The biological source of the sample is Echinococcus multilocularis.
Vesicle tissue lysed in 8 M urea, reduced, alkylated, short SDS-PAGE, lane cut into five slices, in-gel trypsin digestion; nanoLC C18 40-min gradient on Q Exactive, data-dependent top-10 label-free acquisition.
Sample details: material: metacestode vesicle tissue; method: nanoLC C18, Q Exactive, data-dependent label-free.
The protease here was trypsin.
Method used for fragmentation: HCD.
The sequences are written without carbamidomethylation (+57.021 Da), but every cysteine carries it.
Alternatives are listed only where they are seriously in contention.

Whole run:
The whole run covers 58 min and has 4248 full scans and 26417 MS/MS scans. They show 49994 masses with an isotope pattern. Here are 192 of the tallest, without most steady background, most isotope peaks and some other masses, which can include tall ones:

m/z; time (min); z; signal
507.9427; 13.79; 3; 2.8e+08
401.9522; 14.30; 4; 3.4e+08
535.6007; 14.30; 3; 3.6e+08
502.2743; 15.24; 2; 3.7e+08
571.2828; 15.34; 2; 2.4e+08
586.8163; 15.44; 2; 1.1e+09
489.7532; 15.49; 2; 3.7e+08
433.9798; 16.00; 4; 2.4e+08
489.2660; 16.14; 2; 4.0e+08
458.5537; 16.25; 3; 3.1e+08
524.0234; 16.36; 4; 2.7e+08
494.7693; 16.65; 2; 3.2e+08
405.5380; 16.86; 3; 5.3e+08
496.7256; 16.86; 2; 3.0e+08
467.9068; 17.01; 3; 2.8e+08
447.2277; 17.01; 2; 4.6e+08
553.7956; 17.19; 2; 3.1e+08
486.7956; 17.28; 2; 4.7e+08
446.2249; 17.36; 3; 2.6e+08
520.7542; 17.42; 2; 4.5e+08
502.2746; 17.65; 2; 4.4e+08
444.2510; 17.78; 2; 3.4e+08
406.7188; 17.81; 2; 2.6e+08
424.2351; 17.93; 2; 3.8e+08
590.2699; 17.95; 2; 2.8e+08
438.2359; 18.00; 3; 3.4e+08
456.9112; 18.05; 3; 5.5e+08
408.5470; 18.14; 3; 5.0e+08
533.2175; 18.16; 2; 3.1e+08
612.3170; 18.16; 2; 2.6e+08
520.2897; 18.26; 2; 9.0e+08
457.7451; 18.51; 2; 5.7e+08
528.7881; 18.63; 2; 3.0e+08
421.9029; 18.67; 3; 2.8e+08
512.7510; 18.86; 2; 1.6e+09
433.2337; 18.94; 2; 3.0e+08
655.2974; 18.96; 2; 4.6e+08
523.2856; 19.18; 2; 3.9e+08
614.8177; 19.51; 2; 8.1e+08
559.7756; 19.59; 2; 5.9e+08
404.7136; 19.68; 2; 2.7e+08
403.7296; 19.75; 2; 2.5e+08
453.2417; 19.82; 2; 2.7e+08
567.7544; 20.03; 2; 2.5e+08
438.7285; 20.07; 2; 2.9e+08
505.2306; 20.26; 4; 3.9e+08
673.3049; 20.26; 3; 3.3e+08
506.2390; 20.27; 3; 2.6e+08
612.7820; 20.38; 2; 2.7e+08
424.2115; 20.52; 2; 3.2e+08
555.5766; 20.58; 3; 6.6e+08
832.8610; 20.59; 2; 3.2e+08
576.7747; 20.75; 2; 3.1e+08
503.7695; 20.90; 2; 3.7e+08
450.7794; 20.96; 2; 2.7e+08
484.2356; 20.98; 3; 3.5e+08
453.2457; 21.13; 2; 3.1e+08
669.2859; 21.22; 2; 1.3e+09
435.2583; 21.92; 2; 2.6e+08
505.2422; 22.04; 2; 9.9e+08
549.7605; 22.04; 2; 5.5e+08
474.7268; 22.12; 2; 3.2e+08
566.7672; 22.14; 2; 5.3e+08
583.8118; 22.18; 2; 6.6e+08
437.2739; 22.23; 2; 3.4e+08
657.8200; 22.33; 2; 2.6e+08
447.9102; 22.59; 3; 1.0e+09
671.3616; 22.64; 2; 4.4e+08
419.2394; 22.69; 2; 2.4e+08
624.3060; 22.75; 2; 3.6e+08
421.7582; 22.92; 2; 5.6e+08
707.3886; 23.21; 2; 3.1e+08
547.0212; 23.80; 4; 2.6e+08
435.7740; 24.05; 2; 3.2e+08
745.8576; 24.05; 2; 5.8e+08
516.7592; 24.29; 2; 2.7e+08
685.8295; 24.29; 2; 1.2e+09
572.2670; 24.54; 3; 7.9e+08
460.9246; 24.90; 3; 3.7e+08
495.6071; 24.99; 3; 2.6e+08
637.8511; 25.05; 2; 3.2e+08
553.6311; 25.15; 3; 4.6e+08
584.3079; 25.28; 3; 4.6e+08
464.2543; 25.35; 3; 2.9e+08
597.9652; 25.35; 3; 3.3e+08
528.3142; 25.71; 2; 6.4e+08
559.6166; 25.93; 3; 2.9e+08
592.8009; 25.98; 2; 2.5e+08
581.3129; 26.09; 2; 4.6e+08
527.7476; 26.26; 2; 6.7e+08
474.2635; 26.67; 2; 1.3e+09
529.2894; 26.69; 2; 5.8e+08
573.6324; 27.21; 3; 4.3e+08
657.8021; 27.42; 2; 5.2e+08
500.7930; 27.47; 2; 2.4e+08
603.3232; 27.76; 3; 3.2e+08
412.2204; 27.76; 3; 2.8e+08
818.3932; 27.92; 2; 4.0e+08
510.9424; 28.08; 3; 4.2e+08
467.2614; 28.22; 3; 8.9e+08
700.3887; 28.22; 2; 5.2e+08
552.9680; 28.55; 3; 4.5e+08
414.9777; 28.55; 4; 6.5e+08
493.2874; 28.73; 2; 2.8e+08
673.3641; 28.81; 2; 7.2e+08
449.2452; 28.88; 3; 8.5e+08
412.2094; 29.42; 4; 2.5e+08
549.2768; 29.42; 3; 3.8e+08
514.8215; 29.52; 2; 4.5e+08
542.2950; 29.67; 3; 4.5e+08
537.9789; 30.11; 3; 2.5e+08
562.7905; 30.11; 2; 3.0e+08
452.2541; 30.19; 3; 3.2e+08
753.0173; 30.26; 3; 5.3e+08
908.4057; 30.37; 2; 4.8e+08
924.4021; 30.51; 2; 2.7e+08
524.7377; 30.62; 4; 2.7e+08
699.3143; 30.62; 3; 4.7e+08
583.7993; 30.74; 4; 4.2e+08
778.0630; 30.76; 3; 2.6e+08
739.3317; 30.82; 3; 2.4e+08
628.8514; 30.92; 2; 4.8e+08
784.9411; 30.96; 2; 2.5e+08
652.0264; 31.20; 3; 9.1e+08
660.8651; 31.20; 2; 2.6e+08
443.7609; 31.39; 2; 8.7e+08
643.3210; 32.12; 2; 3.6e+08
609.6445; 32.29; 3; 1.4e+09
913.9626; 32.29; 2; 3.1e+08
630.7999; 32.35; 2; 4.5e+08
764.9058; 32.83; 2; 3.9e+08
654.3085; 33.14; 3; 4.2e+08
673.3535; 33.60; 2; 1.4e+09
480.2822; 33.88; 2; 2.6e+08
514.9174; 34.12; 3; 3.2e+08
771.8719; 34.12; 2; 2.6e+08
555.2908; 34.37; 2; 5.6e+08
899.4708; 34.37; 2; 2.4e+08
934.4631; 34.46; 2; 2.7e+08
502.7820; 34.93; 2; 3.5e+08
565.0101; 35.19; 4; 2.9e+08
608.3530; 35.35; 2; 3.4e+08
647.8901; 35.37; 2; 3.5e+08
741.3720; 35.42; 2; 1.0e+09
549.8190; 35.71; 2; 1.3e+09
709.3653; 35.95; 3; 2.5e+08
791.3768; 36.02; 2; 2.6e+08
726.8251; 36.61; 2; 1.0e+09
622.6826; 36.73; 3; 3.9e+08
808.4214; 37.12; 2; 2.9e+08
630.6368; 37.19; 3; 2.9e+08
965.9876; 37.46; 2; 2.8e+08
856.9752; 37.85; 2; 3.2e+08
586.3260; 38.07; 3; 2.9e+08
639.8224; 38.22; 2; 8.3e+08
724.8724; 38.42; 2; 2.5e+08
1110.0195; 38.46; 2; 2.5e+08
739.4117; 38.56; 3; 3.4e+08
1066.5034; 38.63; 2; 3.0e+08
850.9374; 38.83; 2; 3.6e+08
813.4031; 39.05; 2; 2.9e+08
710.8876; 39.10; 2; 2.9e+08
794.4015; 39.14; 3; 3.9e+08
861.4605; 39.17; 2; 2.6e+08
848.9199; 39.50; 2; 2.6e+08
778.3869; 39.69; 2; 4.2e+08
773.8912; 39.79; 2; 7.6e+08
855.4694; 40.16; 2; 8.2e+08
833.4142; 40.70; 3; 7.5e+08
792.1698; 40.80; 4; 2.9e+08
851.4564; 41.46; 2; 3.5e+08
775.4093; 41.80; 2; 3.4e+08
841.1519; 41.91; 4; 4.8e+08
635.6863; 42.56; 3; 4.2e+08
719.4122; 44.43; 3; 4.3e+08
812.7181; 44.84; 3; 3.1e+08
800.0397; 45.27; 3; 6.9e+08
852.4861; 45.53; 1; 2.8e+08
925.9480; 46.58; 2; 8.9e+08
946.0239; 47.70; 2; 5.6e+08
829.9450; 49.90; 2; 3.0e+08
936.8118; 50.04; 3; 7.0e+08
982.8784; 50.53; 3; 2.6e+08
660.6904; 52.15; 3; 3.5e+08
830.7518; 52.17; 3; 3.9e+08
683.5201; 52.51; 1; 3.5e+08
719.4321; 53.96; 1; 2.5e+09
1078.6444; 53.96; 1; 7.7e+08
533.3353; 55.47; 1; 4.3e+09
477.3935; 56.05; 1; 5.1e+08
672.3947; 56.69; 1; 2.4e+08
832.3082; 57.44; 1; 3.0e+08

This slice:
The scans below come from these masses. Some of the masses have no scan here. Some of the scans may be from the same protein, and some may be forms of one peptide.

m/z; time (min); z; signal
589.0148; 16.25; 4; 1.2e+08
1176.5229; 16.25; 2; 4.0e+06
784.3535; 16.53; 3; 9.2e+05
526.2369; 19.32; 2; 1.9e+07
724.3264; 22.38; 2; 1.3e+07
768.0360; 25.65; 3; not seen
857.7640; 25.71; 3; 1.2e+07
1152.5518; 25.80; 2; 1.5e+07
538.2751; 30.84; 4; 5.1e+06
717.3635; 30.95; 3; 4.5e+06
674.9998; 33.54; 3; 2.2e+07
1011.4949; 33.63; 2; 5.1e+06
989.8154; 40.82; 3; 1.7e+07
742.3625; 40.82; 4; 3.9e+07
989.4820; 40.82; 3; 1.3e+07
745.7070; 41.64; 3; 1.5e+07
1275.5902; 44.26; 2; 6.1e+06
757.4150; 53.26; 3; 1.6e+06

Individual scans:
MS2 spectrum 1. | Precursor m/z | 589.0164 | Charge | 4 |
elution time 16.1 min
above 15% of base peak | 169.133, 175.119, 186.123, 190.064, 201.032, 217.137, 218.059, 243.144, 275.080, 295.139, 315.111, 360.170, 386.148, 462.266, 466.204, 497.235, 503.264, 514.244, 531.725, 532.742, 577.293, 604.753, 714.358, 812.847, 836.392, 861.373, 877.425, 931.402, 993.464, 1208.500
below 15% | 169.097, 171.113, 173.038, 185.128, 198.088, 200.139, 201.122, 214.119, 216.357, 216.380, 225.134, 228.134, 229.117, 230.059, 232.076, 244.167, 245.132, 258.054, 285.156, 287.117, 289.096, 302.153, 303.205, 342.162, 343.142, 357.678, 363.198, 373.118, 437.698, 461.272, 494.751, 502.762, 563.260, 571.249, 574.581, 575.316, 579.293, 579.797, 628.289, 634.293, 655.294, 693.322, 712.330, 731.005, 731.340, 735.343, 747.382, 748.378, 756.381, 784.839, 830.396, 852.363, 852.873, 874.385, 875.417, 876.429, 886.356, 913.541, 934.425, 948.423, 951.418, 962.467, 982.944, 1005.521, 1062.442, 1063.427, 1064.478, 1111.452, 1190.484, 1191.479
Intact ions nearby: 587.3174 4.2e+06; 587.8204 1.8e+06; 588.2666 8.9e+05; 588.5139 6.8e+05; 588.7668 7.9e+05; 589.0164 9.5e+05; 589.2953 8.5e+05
Peptide candidates:
- CGGIGGKPGCAKPCDTCNGTGVK at M+2 (0.99)
Source protein: DnaJ subfamily A (EmuJ_000101800, A0A087VYQ3)
Ions assigned:
  303.205 y3
  461.272 y5
  575.316 y6
  735.343 y7
  836.392 y8
  951.418 y9
  1111.452 y10
  1208.500 y11
  604.753 y11^2
  812.847 y15^2
  861.373 y16^2
  574.581 y16^3
  655.294 y19^3
  731.005 y22^3
  218.059 b2
  275.080 b3
  1190.484 y11-H2O
  1191.479 y11-NH3
  852.363 y16-H2O^2
  190.064 a2
  228.134 internal-GGI
  243.144 internal-GGK
  285.156 internal-GGIG
  289.096 internal-GCA
  315.111 internal-PGC
  360.170 internal-CAK
  373.118 internal-PCD
  386.148 internal-PGCA
  514.244 internal-PGCAK
  731.340 y22^3 M+1

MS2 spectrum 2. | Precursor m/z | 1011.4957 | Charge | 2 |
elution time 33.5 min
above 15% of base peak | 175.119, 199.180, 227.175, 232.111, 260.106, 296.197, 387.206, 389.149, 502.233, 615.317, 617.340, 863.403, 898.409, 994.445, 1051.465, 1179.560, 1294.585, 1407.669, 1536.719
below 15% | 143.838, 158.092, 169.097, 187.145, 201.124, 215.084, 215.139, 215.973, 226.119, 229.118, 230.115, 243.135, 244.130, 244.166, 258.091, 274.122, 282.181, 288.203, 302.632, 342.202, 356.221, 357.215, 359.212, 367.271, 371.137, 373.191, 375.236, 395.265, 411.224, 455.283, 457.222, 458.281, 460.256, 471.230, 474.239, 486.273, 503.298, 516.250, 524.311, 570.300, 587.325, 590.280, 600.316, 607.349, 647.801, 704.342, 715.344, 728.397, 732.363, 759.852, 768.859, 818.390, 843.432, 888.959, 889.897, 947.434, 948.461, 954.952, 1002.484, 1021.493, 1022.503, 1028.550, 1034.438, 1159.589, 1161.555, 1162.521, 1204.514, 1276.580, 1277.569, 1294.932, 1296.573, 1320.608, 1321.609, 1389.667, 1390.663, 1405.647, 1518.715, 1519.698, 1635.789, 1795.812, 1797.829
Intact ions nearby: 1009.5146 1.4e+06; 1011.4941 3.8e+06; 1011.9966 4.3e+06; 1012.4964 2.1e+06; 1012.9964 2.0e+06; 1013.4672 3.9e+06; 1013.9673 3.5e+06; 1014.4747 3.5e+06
Peptide candidates:
- LLCVEIDKGMMDNQSIR (0.99)
Source protein: DnaJ subfamily A (EmuJ_000101800, A0A087VYQ3)
Ions assigned:
  175.119 y1
  288.203 y2
  375.236 y3
  503.298 y4
  617.340 y5
  732.363 y6
  863.403 y7
  994.445 y8
  1051.465 y9
  1179.560 y10
  590.280 y10^2
  1294.585 y11
  647.801 y11^2
  1407.669 y12
  704.342 y12^2
  1536.719 y13
  768.859 y13^2
  1635.789 y14
  818.390 y14^2
  1795.812 y15
  898.409 y15^2
  954.952 y16^2
  227.175 b2
  387.206 b3
  486.273 b4
  615.317 b5
  728.397 b6
  843.432 b7
  1028.550 b9
  1159.589 b10
  1405.647 b12
  1519.698 b13
  158.092 y1-NH3
  600.316 y5-NH3
  715.344 y6-NH3
  1034.438 y9-NH3
  1161.555 y10-H2O
  1162.521 y10-NH3
  1276.580 y11-H2O
  1277.569 y11-NH3
  1389.667 y12-H2O
  1518.715 y13-H2O
  759.852 y13-H2O^2
  889.897 y15-NH3^2
  199.180 a2
  359.212 a3
  458.281 a4
  587.325 a5
  1002.484 parent-H2O^2
  201.124 internal-SI
  215.139 internal-EI-CO
  229.118 internal-VE
  232.111 internal-CV-CO
  243.135 internal-EI
  244.130 internal-DK
  260.106 internal-CV
  274.122 internal-LC
  342.202 internal-VEI
  357.215 internal-IDK
  371.137 internal-CVE-H2O
  373.191 internal-LCV
  389.149 internal-CVE
  502.233 internal-LCVE
  1390.663 y12-H2O M+1

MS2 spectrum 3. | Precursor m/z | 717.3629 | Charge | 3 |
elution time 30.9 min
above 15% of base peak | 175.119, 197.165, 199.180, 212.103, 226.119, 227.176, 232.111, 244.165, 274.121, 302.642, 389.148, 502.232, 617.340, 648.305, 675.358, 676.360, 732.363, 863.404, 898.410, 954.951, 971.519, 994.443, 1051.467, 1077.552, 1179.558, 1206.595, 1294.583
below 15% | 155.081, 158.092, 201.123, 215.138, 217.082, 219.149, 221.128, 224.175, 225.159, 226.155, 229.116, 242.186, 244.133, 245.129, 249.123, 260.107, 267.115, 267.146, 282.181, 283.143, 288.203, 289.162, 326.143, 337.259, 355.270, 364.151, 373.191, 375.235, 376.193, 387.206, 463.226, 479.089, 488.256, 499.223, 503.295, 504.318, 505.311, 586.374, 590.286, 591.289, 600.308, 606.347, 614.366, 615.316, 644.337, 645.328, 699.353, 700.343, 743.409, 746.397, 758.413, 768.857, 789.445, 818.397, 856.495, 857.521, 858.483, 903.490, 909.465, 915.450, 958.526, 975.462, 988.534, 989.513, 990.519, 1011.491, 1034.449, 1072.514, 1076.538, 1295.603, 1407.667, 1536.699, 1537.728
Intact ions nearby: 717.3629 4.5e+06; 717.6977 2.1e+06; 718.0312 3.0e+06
Against scan 2, the neutral mass is about 128.09 Da heavier. Recurring here: that scan's y10^2, y11, y12, y13, y13^2, y14^2, y15^2 and y16^2. Moved by the same mass: scan 2's b2 to 355.270 (b3 here), b4 to 614.366 (b5 here), b5 to 743.409 (b6 here), b6 to 856.495 (b7 here), b7 to 971.519 (b8 here).
Peptide candidates:
- KLLCVEIDKGMMDNQSIR (0.99)
Source protein: DnaJ subfamily A (EmuJ_000101800, A0A087VYQ3)
Ions assigned:
  175.119 y1
  288.203 y2
  375.235 y3
  503.295 y4
  617.340 y5
  732.363 y6
  863.404 y7
  994.443 y8
  1051.467 y9
  1179.558 y10
  590.286 y10^2
  1294.583 y11
  1407.667 y12
  1536.699 y13
  768.857 y13^2
  818.397 y14^2
  898.410 y15^2
  954.951 y16^2
  1011.491 y17^2
  242.186 b2
  355.270 b3
  614.366 b5
  743.409 b6
  856.495 b7
  971.519 b8
  644.337 b11^2
  158.092 y1-NH3
  600.308 y5-NH3
  1034.449 y9-NH3
  224.175 b2-H2O
  225.159 b2-NH3
  337.259 b3-H2O
  586.374 a5
  199.180 internal-LL-CO
  201.123 internal-SI
  227.176 internal-LL
  229.116 internal-VE
  232.111 internal-CV-CO
  260.107 internal-CV
  274.121 internal-LC
  373.191 internal-LCV
  387.206 internal-LLC
  389.148 internal-CVE
  502.232 internal-LCVE

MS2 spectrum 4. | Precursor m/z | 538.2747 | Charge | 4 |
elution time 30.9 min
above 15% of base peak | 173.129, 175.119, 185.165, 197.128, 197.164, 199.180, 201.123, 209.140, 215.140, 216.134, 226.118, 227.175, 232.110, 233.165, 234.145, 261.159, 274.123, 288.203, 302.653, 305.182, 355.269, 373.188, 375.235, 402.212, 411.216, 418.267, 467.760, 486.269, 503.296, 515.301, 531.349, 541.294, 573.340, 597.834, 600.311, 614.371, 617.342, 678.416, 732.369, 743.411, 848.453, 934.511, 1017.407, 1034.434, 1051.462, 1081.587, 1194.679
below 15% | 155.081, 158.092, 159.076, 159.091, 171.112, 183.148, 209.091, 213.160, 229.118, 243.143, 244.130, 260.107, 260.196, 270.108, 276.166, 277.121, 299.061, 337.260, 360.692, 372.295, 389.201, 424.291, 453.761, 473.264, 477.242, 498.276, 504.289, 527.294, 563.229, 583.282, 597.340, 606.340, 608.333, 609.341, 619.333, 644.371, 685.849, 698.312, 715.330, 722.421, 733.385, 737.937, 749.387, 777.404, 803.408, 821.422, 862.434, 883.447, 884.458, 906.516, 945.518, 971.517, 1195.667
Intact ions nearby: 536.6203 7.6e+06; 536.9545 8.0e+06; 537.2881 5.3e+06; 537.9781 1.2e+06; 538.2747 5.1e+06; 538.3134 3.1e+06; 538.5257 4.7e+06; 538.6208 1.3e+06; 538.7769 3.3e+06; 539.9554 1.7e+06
Same neutral mass as scan 3, in a different charge state and at about the same time. Recurring here: scan 3's b8, y1, y2, y3, y4, y5, y6 and y9.
Peptide candidates:
- KLLCVEIDKGMMDNQSIR (0.99)
Source protein: DnaJ subfamily A (EmuJ_000101800, A0A087VYQ3)
Ions assigned:
  175.119 y1
  288.203 y2
  375.235 y3
  503.296 y4
  617.342 y5
  732.369 y6
  1051.462 y9
  355.269 b3
  515.301 b4
  614.371 b5
  743.411 b6
  971.517 b8
  486.269 b8^2
  158.092 y1-NH3
  243.143 y4-H2O^2
  600.311 y5-NH3
  715.330 y6-NH3
  1034.434 y9-NH3
  337.260 b3-H2O
  498.276 b4-NH3
  597.340 b5-NH3
  1081.587 b9-H2O
  373.188 internal-LCV
Probably mixed in: HVRPETTLFIIASK [z=3] - y2 234.145, y3 305.182, y4 418.267, y5 531.349, b5 619.333, y6 678.416, b7 821.422, b8 934.511

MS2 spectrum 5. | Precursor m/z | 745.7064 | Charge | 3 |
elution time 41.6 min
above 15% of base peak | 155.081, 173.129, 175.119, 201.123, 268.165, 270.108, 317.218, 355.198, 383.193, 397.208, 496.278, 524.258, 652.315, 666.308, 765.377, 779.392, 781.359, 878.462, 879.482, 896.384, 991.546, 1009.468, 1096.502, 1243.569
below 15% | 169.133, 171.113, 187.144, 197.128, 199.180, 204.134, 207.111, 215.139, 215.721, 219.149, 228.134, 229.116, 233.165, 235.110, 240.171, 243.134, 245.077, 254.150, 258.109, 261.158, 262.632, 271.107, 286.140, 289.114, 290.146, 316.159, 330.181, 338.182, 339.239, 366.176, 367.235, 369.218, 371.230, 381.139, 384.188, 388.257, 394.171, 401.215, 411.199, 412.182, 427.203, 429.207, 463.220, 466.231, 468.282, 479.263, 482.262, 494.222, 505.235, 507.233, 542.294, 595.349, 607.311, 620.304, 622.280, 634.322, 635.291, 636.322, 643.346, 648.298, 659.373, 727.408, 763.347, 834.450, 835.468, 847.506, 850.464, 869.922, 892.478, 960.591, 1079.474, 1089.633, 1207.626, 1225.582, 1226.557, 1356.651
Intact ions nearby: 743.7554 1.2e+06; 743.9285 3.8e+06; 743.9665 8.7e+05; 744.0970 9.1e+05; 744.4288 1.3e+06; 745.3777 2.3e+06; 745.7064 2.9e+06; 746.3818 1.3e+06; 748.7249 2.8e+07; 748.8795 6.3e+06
Peptide candidates:
- VPGIEPGDIIFSLDEQPHDR at M+1 (0.95)
Source protein: DnaJ subfamily A (EmuJ_000101800, A0A087VYQ3)
Ions assigned:
  175.119 y1
  290.146 y2
  427.203 y3
  524.258 y4
  262.632 y4^2
  652.315 y5
  781.359 y6
  896.384 y7
  1009.468 y8
  505.235 y8^2
  1096.502 y9
  1243.569 y10
  1356.651 y11
  869.922 y15^2
  197.128 b2
  254.150 b3
  367.235 b4
  496.278 b5
  765.377 b8
  878.462 b9
  991.546 b10
  507.233 y4-NH3
  635.291 y5-NH3
  763.347 y6-H2O
  1079.474 y9-NH3
  1207.626 b12-H2O
  169.133 a2
  339.239 a4
  468.282 a5
  850.464 a9
  155.081 internal-PG
  171.113 internal-GI
  173.129 internal-SL-CO
  201.123 internal-SL
  215.139 internal-IE-CO
  229.116 internal-DI
  233.165 internal-IF-CO
  243.134 internal-IE
  245.077 internal-DE
  258.109 internal-EQ
  261.158 internal-IF
  268.165 internal-PGI
  270.108 internal-PGD
  286.140 internal-GDI
  383.193 internal-PGDI
  397.208 internal-PGIE
  463.220 internal-FSLD
  643.346 internal-PGDIIF

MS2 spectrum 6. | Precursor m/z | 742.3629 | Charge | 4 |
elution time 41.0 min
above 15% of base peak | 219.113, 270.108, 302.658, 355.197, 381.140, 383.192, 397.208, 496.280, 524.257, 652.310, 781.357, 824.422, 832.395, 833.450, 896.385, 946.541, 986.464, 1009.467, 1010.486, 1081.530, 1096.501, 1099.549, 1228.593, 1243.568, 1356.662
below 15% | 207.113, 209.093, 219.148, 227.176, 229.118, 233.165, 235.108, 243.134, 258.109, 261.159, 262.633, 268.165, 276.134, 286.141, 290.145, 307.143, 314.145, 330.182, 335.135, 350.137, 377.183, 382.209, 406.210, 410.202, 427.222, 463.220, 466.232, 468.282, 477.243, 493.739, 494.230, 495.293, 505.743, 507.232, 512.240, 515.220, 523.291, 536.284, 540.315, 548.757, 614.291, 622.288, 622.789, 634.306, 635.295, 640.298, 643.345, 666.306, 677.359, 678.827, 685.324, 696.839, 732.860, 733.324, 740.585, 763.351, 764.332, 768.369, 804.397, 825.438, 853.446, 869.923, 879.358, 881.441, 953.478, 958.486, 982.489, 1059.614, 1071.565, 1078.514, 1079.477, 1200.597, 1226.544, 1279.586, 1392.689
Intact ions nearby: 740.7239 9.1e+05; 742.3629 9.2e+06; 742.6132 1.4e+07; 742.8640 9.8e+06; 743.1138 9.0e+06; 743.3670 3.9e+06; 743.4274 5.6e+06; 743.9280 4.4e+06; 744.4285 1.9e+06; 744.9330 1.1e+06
Peptide candidates:
- FAGEGDRVPGIEPGDIIFSLDEQPHDR (0.99)
Source protein: DnaJ subfamily A (EmuJ_000101800, A0A087VYQ3)
Ions assigned:
  290.145 y2
  524.257 y4
  262.633 y4^2
  652.310 y5
  781.357 y6
  896.385 y7
  1009.467 y8
  1096.501 y9
  548.757 y9^2
  1243.568 y10
  622.288 y10^2
  1356.662 y11
  678.827 y11^2
  869.923 y15^2
  219.113 b2
  276.134 b3
  733.324 b7
  832.395 b8
  986.464 b10
  493.739 b10^2
  1099.549 b11
  1228.593 b12
  507.232 y4-NH3
  634.306 y5-H2O
  635.295 y5-NH3
  763.351 y6-H2O
  764.332 y6-NH3
  879.358 y7-NH3
  1079.477 y9-NH3
  1226.544 y10-NH3
  1010.486 y18-H2O^2
  1081.530 b11-H2O
  804.397 a8
  1200.597 a12
  207.113 internal-FS-CO
  227.176 internal-II
  229.118 internal-DI
  233.165 internal-IF-CO
  235.108 internal-FS
  243.134 internal-IE
  258.109 internal-EQ
  261.159 internal-IF
  268.165 internal-PGI
  270.108 internal-PGD
  286.141 internal-GDI
  383.192 internal-PGDI
  397.208 internal-PGIE
  463.220 internal-FSLD
  496.280 internal-PGDII
  643.345 internal-PGDIIF
  622.789 y10^2 M+1

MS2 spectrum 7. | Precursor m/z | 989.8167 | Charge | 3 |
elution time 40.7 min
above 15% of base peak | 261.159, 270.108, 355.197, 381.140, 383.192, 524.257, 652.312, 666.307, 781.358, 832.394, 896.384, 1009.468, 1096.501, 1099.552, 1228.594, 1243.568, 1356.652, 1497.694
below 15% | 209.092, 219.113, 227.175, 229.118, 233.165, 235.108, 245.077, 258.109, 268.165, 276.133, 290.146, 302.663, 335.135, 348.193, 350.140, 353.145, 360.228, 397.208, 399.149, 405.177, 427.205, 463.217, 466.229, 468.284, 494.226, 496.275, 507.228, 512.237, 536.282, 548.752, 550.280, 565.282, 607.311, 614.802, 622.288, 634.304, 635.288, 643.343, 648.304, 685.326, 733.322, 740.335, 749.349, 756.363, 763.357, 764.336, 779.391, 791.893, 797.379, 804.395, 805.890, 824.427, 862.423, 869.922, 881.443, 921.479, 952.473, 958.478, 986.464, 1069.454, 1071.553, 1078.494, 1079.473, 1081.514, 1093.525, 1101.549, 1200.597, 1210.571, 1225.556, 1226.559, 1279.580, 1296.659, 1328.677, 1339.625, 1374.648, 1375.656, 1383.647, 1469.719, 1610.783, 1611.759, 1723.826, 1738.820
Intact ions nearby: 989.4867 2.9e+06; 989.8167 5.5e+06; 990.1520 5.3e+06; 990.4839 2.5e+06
Peptide candidates:
- FAGEGDRVPGIEPGDIIFSLDEQPHDR at M+1 (0.99)
Source protein: DnaJ subfamily A (EmuJ_000101800, A0A087VYQ3)
Ions assigned:
  290.146 y2
  427.205 y3
  524.257 y4
  652.312 y5
  781.358 y6
  896.384 y7
  1009.468 y8
  1096.501 y9
  548.752 y9^2
  1243.568 y10
  622.288 y10^2
  1356.652 y11
  1738.820 y15
  869.922 y15^2
  1374.648 y25^2
  219.113 b2
  276.133 b3
  405.177 b4
  733.322 b7
  832.394 b8
  986.464 b10
  1099.552 b11
  550.280 b11^2
  1228.594 b12
  614.802 b12^2
  1497.694 b15
  749.349 b15^2
  1610.783 b16
  805.890 b16^2
  507.228 y4-NH3
  634.304 y5-H2O
  635.288 y5-NH3
  764.336 y6-NH3
  1078.494 y9-H2O
  1079.473 y9-NH3
  1225.556 y10-H2O
  1339.625 y11-NH3
  1210.571 b12-H2O
  797.379 b16-NH3^2
  804.395 a8
  958.478 a10
  1071.553 a11
  1200.597 a12
  227.175 internal-II
  229.118 internal-DI
  233.165 internal-IF-CO
  235.108 internal-FS
  245.077 internal-DE
  258.109 internal-EQ
  261.159 internal-IF
  268.165 internal-PGI
  270.108 internal-PGD
  348.193 internal-IFS
  383.192 internal-PGDI
  397.208 internal-PGIE
  399.149 internal-EPGD
  463.217 internal-FSLD
  496.275 internal-PGDII
  643.343 internal-PGDIIF
  1226.559 y10-H2O M+1

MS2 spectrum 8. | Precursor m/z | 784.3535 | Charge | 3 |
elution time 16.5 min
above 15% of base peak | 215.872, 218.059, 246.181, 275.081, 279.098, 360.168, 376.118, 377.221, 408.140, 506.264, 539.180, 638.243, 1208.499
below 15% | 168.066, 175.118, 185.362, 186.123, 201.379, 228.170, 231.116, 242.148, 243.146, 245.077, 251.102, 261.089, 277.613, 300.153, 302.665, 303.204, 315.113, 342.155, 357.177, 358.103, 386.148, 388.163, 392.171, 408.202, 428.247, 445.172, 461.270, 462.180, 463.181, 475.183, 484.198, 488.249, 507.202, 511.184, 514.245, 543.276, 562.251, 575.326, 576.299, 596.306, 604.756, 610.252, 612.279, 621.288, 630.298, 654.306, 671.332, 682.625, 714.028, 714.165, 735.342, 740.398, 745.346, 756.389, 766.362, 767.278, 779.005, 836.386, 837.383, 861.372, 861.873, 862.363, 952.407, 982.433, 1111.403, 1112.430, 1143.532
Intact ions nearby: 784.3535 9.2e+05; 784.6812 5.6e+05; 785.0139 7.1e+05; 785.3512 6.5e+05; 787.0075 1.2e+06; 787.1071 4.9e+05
Peptide candidates:
- CGGIGGKPGCAKPCDTCNGTGVK (0.99)
Source protein: DnaJ subfamily A (EmuJ_000101800, A0A087VYQ3)
Ions assigned:
  246.181 y2
  303.204 y3
  461.270 y5
  575.326 y6
  735.342 y7
  836.386 y8
  1208.499 y11
  604.756 y11^2
  861.372 y16^2
  982.433 y19^2
  218.059 b2
  275.081 b3
  388.163 b4
  630.298 b7
  1143.532 b12
  228.170 y2-H2O
  484.198 b6-H2O
  766.362 b9-H2O
  612.279 b13-NH3^2
  360.168 a4
  243.146 internal-GGK
  315.113 internal-PGC
  386.148 internal-PGCA
  514.245 internal-PGCAK
  861.873 y16^2 M+1

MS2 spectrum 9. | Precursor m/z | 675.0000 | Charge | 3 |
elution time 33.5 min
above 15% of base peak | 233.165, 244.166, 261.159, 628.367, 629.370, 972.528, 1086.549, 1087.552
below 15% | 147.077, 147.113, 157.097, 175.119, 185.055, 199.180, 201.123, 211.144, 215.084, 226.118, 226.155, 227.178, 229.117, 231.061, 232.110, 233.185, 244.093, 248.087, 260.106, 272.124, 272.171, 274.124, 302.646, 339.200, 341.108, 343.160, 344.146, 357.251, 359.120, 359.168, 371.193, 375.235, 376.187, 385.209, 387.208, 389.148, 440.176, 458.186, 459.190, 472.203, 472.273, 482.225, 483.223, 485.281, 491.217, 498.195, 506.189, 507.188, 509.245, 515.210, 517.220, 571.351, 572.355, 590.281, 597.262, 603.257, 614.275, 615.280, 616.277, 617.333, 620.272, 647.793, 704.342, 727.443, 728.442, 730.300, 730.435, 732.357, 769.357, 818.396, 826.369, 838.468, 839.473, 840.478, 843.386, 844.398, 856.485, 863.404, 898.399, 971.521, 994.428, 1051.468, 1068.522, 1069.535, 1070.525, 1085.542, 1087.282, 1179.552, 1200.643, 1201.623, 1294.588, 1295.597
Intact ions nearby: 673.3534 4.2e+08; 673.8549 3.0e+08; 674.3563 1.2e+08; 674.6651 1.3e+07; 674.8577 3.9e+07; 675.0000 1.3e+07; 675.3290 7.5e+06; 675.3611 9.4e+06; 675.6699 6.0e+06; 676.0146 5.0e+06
Peptide candidates:
- LLCVEIDKGMMDNQSIR at M+1 (0.90)
Source protein: DnaJ subfamily A (EmuJ_000101800, A0A087VYQ3)
Ions assigned:
  175.119 y1
  375.235 y3
  617.333 y5
  732.357 y6
  863.404 y7
  994.428 y8
  1051.468 y9
  1179.552 y10
  590.281 y10^2
  1294.588 y11
  647.793 y11^2
  704.342 y12^2
  818.396 y14^2
  898.399 y15^2
  227.178 b2
  387.208 b3
  971.521 b8
  485.281 y4-H2O
  199.180 a2
  972.528 b8 M+1
  1295.597 y11 M+1

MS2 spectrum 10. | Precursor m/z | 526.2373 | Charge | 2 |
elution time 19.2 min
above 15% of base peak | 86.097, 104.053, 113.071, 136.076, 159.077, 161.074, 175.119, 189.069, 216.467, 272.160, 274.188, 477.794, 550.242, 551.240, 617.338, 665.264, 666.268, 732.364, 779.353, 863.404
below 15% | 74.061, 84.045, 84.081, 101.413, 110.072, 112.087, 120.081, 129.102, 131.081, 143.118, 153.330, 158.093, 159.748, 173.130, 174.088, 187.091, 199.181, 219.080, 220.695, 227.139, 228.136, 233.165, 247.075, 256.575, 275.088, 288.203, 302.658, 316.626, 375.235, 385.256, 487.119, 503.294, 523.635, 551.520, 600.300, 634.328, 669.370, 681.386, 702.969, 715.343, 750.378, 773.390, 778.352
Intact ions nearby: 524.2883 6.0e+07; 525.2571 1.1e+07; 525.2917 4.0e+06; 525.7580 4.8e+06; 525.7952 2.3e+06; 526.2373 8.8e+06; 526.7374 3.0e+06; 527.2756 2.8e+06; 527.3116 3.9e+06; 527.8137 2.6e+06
Compared with scan 2, this peptide measures about 970.52 Da lighter. Recurring here: that scan's y1, y2, y3, y4, y5, y6 and y7. Moved by the same mass: that scan's b10 to 189.069 (b2 here).
Peptide candidates:
- GMMDNQSIR (0.99)
Source protein: DnaJ subfamily A (EmuJ_000101800, A0A087VYQ3)
Ions assigned:
  175.119 y1
  288.203 y2
  375.235 y3
  503.294 y4
  617.338 y5
  732.364 y6
  863.404 y7
  189.069 b2
  158.093 y1-NH3
  715.343 y6-NH3
  161.074 a2
  219.080 internal-MD-CO
  247.075 internal-MD
  84.045 immonium Q-NH3
  86.097 immonium L/I
  104.053 immonium M
  112.087 immonium R-NH3

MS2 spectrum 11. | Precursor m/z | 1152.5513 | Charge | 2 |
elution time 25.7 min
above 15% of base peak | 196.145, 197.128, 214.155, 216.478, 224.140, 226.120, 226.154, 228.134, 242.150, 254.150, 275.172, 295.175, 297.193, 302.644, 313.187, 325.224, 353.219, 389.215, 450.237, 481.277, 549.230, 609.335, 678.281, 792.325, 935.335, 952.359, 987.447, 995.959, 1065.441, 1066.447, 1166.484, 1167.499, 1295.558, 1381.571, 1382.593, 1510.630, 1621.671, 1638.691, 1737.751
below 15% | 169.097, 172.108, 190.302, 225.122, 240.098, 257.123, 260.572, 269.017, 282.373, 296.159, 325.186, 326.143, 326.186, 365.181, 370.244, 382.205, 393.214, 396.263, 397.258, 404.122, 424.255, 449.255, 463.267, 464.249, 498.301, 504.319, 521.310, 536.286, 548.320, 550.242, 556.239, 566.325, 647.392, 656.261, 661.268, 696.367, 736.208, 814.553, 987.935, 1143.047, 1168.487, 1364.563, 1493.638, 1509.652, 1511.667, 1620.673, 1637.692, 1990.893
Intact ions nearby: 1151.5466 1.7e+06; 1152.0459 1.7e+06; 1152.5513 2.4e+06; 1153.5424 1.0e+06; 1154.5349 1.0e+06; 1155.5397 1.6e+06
Peptide candidates:
- QIAPGVVQQ(deam)SQTICNECNGAK at M+1 (0.75)
- QIAPGVVQ(deam)QSQTICNECNGAK at M+1 (0.15)
Source protein: DnaJ subfamily A (EmuJ_000101800, A0A087VYQ3)
Ions assigned (first sequence):
  275.172 y3
  389.215 y4
  678.281 y6
  792.325 y7
  952.359 y8
  1065.441 y9
  1166.484 y10
  1381.571 y12
  1510.630 y13
  1638.691 y14
  1737.751 y15
  1990.893 y18
  995.959 y18^2
  242.150 b2
  313.187 b3
  566.325 b6
  661.268 y6-NH3
  935.335 y8-NH3
  1364.563 y12-NH3
  1620.673 y14-H2O
  1621.671 y14-NH3
  987.447 y18-NH3^2
  224.140 b2-H2O
  225.122 b2-NH3
  295.175 b3-H2O
  296.159 b3-NH3
  393.214 b4-NH3
  449.255 b5-H2O
  450.237 b5-NH3
  548.320 b6-H2O
  647.392 b7-H2O
  214.155 a2
  1143.047 parent-H2O^2
  169.097 internal-AP
  226.120 internal-APG
  228.134 internal-VQ
  254.150 internal-PGV
  325.186 internal-APGV
  353.219 internal-PGVV
  404.122 internal-CNE
  481.277 internal-PGVVQ
  1066.447 y9 M+1

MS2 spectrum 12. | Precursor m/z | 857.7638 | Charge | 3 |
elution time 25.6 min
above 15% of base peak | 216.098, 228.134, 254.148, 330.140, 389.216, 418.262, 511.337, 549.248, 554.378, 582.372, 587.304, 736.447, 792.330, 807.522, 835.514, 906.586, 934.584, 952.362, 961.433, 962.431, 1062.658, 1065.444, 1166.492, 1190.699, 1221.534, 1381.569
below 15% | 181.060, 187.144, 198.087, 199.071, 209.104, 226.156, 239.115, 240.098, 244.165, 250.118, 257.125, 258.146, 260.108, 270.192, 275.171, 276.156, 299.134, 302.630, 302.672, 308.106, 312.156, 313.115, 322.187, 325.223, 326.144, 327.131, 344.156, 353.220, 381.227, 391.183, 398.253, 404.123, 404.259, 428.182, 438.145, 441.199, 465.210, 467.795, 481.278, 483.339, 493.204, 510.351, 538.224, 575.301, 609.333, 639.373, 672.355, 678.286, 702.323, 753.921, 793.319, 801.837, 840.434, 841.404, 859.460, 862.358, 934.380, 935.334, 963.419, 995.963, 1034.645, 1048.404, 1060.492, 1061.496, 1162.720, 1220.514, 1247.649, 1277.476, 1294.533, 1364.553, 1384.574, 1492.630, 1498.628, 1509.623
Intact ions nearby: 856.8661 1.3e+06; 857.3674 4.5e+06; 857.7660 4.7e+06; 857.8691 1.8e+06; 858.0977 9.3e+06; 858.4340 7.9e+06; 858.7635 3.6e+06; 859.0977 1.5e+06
Peptide candidates:
- LRQIAPGVVQQSQTICNECNGAK (0.99)
Source protein: DnaJ subfamily A (EmuJ_000101800, A0A087VYQ3)
Ions assigned:
  275.171 y3
  389.216 y4
  549.248 y5
  678.286 y6
  792.330 y7
  952.362 y8
  1065.444 y9
  1166.492 y10
  1381.569 y12
  270.192 b2
  398.253 b3
  511.337 b4
  582.372 b5
  736.447 b7
  835.514 b8
  418.262 b8^2
  934.584 b9
  467.795 b9^2
  1190.699 b11
  639.373 b12^2
  753.921 b14^2
  258.146 y3-NH3
  935.334 y8-NH3
  1364.553 y12-NH3
  1492.630 y13-NH3
  381.227 b3-NH3
  483.339 a4
  554.378 a5
  807.522 a8
  906.586 a9
  198.087 internal-QS-H2O
  216.098 internal-QS
  228.134 internal-VQ
  254.148 internal-PGV
  257.125 internal-QQ
  326.144 internal-QQS-H2O
  344.156 internal-QQS
  353.220 internal-PGVV
  404.123 internal-CNE
  481.278 internal-PGVVQ
  609.333 internal-PGVVQQ

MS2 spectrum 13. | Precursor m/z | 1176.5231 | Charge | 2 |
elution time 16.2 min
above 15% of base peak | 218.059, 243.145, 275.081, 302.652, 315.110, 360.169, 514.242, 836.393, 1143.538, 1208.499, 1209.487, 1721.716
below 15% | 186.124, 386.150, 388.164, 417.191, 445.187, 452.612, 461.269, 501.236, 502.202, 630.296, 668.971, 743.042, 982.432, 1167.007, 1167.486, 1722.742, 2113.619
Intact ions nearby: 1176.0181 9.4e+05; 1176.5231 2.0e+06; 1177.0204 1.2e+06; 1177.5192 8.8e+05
Peptide candidates:
- CGGIGGKPGCAKPCDTCNGTGVK at M+1 (0.90)
Source protein: DnaJ subfamily A (EmuJ_000101800, A0A087VYQ3)
Ions assigned:
  461.269 y5
  836.393 y8
  1208.499 y11
  1721.716 y16
  982.432 y19^2
  218.059 b2
  275.081 b3
  388.164 b4
  445.187 b5
  502.202 b6
  630.296 b7
  1143.538 b12
  360.169 a4
  417.191 a5
  1167.007 parent-H2O^2
  1167.486 parent-NH3^2
  186.124 internal-GK
  243.145 internal-GGK
  315.110 internal-PGC
  386.150 internal-PGCA
  514.242 internal-PGCAK

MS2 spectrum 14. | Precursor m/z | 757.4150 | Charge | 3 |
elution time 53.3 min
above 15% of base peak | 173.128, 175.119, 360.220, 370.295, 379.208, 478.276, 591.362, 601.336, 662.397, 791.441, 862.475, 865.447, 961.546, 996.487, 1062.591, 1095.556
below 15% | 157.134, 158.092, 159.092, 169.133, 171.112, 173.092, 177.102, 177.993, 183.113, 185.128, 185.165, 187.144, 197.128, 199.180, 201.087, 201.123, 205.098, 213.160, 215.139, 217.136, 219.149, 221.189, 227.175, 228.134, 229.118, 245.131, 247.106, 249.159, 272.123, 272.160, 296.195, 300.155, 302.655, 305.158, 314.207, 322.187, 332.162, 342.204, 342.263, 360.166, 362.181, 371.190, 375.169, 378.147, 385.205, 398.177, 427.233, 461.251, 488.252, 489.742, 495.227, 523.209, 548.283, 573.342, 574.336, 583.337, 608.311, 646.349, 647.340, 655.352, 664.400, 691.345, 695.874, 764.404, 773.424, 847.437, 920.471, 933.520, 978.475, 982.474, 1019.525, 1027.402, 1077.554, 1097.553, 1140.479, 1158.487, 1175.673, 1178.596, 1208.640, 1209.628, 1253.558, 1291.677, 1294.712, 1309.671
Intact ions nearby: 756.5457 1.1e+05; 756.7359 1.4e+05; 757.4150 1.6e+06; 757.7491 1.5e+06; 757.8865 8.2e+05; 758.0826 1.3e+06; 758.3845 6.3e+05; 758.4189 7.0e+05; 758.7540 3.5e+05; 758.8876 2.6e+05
Peptide candidates:
- KMDLIYTMVITVAEALVGFR (0.99)
Source protein: DnaJ subfamily A (EmuJ_000101800, A0A087VYQ3)
Ions assigned:
  175.119 y1
  322.187 y2
  379.208 y3
  478.276 y4
  591.362 y5
  662.397 y6
  791.441 y7
  862.475 y8
  961.546 y9
  1062.591 y10
  1175.673 y11
  375.169 b3
  488.252 b4
  601.336 b5
  764.404 b6
  865.447 b7
  996.487 b8
  1095.556 b9
  548.283 b9^2
  1208.640 b10
  655.352 b11^2
  158.092 y1-NH3
  305.158 y2-NH3
  362.181 y3-NH3
  461.251 y4-NH3
  574.336 y5-NH3
  773.424 y7-H2O
  847.437 b7-H2O
  978.475 b8-H2O
  489.742 b8-H2O^2
  1077.554 b9-H2O
  1291.677 b11-H2O
  695.874 b12-H2O^2
  573.342 a5
  157.134 internal-AL-CO
  171.112 internal-VA
  173.092 internal-AE-CO
  173.128 internal-TV-CO
  177.102 internal-GF-CO
  183.113 internal-TV-H2O
  185.128 internal-AL
  185.165 internal-VI-CO
  187.144 internal-IT-CO
  197.128 internal-IT-H2O
  199.180 internal-LI-CO
  201.087 internal-AE
  201.123 internal-TV
  205.098 internal-GF
  213.160 internal-VI
  215.139 internal-IT
  227.175 internal-LI
  229.118 internal-DL
  272.123 internal-AEA
  272.160 internal-TVA
  296.195 internal-VIT-H2O
  300.155 internal-VAE
  314.207 internal-VIT
  332.162 internal-TMV
  342.204 internal-DLI
  371.190 internal-VAEA
  385.205 internal-AEAL
  495.227 internal-YTMV

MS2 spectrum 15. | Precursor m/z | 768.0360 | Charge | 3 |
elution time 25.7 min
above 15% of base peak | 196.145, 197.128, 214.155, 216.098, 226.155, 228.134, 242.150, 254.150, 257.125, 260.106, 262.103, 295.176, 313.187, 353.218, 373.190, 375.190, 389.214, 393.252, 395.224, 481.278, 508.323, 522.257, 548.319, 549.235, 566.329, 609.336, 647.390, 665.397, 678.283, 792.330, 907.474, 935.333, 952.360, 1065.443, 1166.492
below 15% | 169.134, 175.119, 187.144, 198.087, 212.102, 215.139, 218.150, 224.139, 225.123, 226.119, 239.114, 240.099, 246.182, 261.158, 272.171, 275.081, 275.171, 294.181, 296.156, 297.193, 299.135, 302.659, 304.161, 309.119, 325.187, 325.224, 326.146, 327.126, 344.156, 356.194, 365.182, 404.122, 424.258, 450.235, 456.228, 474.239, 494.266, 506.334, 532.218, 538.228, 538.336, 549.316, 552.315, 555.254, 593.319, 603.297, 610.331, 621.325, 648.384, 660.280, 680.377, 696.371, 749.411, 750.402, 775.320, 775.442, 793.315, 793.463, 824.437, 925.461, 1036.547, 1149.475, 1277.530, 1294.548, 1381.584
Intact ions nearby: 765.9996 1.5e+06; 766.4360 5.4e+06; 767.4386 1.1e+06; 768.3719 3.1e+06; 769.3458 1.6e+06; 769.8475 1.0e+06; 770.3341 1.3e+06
Relative to scan 12, the neutral mass is about 269.18 Da lighter. Shared peaks include scan 12's y3, y4, y6, y7, y8, y9, y10 and y12. Moved by the same mass: that scan's b4 to 242.150 (b2 here), b5 to 313.187 (b3 here), b8 to 566.329 (b6 here), b9 to 665.397 (b7 here).
Peptide candidates:
- QIAPGVVQQSQTICNECNGAK (0.99)
Source protein: DnaJ subfamily A (EmuJ_000101800, A0A087VYQ3)
Ions assigned:
  218.150 y2
  275.171 y3
  389.214 y4
  678.283 y6
  792.330 y7
  952.360 y8
  1065.443 y9
  1166.492 y10
  1294.548 y11
  1381.584 y12
  242.150 b2
  313.187 b3
  566.329 b6
  665.397 b7
  793.463 b8
  532.218 y5-NH3
  660.280 y6-H2O
  935.333 y8-NH3
  1149.475 y10-NH3
  1277.530 y11-NH3
  224.139 b2-H2O
  225.123 b2-NH3
  295.176 b3-H2O
  450.235 b5-NH3
  548.319 b6-H2O
  647.390 b7-H2O
  775.442 b8-H2O
  214.155 a2
  538.336 a6
  187.144 internal-TI-CO
  197.128 internal-TI-H2O
  198.087 internal-QS-H2O
  215.139 internal-TI
  216.098 internal-QS
  226.119 internal-APG
  228.134 internal-VQ
  254.150 internal-PGV
  257.125 internal-QQ
  275.081 internal-CN
  325.187 internal-APGV
  326.146 internal-QQS-H2O
  344.156 internal-QQS
  353.218 internal-PGVV
  356.194 internal-VQQ
  404.122 internal-CNE
  481.278 internal-PGVVQ
  609.336 internal-PGVVQQ

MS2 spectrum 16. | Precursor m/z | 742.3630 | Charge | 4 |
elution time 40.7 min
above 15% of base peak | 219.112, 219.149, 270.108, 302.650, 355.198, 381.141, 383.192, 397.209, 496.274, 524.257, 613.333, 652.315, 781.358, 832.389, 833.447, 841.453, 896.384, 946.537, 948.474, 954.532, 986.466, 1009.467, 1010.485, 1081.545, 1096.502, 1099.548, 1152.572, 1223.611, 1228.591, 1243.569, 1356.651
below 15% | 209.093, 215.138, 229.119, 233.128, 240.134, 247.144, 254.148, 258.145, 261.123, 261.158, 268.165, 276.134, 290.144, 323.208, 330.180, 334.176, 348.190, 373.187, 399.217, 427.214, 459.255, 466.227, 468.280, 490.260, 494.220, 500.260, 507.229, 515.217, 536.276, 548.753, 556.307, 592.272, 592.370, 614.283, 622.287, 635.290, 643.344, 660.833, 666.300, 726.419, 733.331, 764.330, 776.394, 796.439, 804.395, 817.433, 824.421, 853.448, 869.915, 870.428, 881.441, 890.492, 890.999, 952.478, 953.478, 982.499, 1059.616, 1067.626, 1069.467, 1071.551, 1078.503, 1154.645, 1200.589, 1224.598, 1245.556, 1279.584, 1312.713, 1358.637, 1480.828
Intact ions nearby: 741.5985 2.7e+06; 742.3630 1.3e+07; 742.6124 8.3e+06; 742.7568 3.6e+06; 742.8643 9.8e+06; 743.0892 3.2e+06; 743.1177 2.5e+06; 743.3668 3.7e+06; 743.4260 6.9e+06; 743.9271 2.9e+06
Same precursor as scan 6 and at about the same time. Shared peaks include scan 6's y7, y8, y9, y9^2, y10, y10^2, y11 and y15^2.
Peptide candidates:
- FAGEGDRVPGIEPGDIIFSLDEQPHDR (0.99)
Source protein: DnaJ subfamily A (EmuJ_000101800, A0A087VYQ3)
Ions assigned:
  290.144 y2
  524.257 y4
  652.315 y5
  781.358 y6
  261.123 y6^3
  896.384 y7
  1009.467 y8
  1096.502 y9
  548.753 y9^2
  1243.569 y10
  622.287 y10^2
  1356.651 y11
  869.915 y15^2
  219.112 b2
  276.134 b3
  733.331 b7
  832.389 b8
  986.466 b10
  1099.548 b11
  1228.591 b12
  507.229 y4-NH3
  635.290 y5-NH3
  764.330 y6-NH3
  1010.485 y18-H2O^2
  1081.545 b11-H2O
  804.395 a8
  1071.551 a11
  229.119 internal-DI
  254.148 internal-VPG
  261.158 internal-IF
  268.165 internal-PGI
  270.108 internal-PGD
  330.180 internal-IFS-H2O
  348.190 internal-IFS
  383.192 internal-PGDI
  397.209 internal-PGIE
  496.274 internal-PGDII
  643.344 internal-PGDIIF

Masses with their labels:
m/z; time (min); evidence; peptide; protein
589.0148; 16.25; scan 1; CGGIGGKPGCAKPCDTCNGTGVK at M+2; DnaJ subfamily A (A0A087VYQ3)
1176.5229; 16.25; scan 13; CGGIGGKPGCAKPCDTCNGTGVK at M+1; DnaJ subfamily A (A0A087VYQ3)
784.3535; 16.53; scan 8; CGGIGGKPGCAKPCDTCNGTGVK; DnaJ subfamily A (A0A087VYQ3)
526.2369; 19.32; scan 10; GMMDNQSIR; DnaJ subfamily A (A0A087VYQ3)
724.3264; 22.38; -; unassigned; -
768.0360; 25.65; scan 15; QIAPGVVQQSQTICNECNGAK; DnaJ subfamily A (A0A087VYQ3)
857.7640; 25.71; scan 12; LRQIAPGVVQQSQTICNECNGAK; DnaJ subfamily A (A0A087VYQ3)
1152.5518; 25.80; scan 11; QIAPGVVQQ(deam)SQTICNECNGAK at M+1 (uncertain); DnaJ subfamily A (A0A087VYQ3)
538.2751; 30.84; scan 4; KLLCVEIDKGMMDNQSIR; DnaJ subfamily A (A0A087VYQ3)
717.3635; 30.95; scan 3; KLLCVEIDKGMMDNQSIR; DnaJ subfamily A (A0A087VYQ3)
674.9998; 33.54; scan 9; LLCVEIDKGMMDNQSIR at M+1; DnaJ subfamily A (A0A087VYQ3)
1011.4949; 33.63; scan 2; LLCVEIDKGMMDNQSIR; DnaJ subfamily A (A0A087VYQ3)
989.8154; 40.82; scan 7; FAGEGDRVPGIEPGDIIFSLDEQPHDR at M+1; DnaJ subfamily A (A0A087VYQ3)
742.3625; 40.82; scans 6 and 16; FAGEGDRVPGIEPGDIIFSLDEQPHDR; DnaJ subfamily A (A0A087VYQ3)
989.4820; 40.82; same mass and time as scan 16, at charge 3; FAGEGDRVPGIEPGDIIFSLDEQPHDR; DnaJ subfamily A (A0A087VYQ3)
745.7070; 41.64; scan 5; VPGIEPGDIIFSLDEQPHDR at M+1; DnaJ subfamily A (A0A087VYQ3)
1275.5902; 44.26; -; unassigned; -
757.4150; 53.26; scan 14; KMDLIYTMVITVAEALVGFR; DnaJ subfamily A (A0A087VYQ3)

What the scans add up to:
- Scans 1, 2, 3, 4, 5, 6, 7, 8, 9, 10, 11, 12, 13, 14, 15 and 16: 9 peptides of DnaJ subfamily A (EmuJ_000101800, A0A087VYQ3). These scans cover residues 139-161, 164-186, 208-252 and 257-276 of its 396 residues.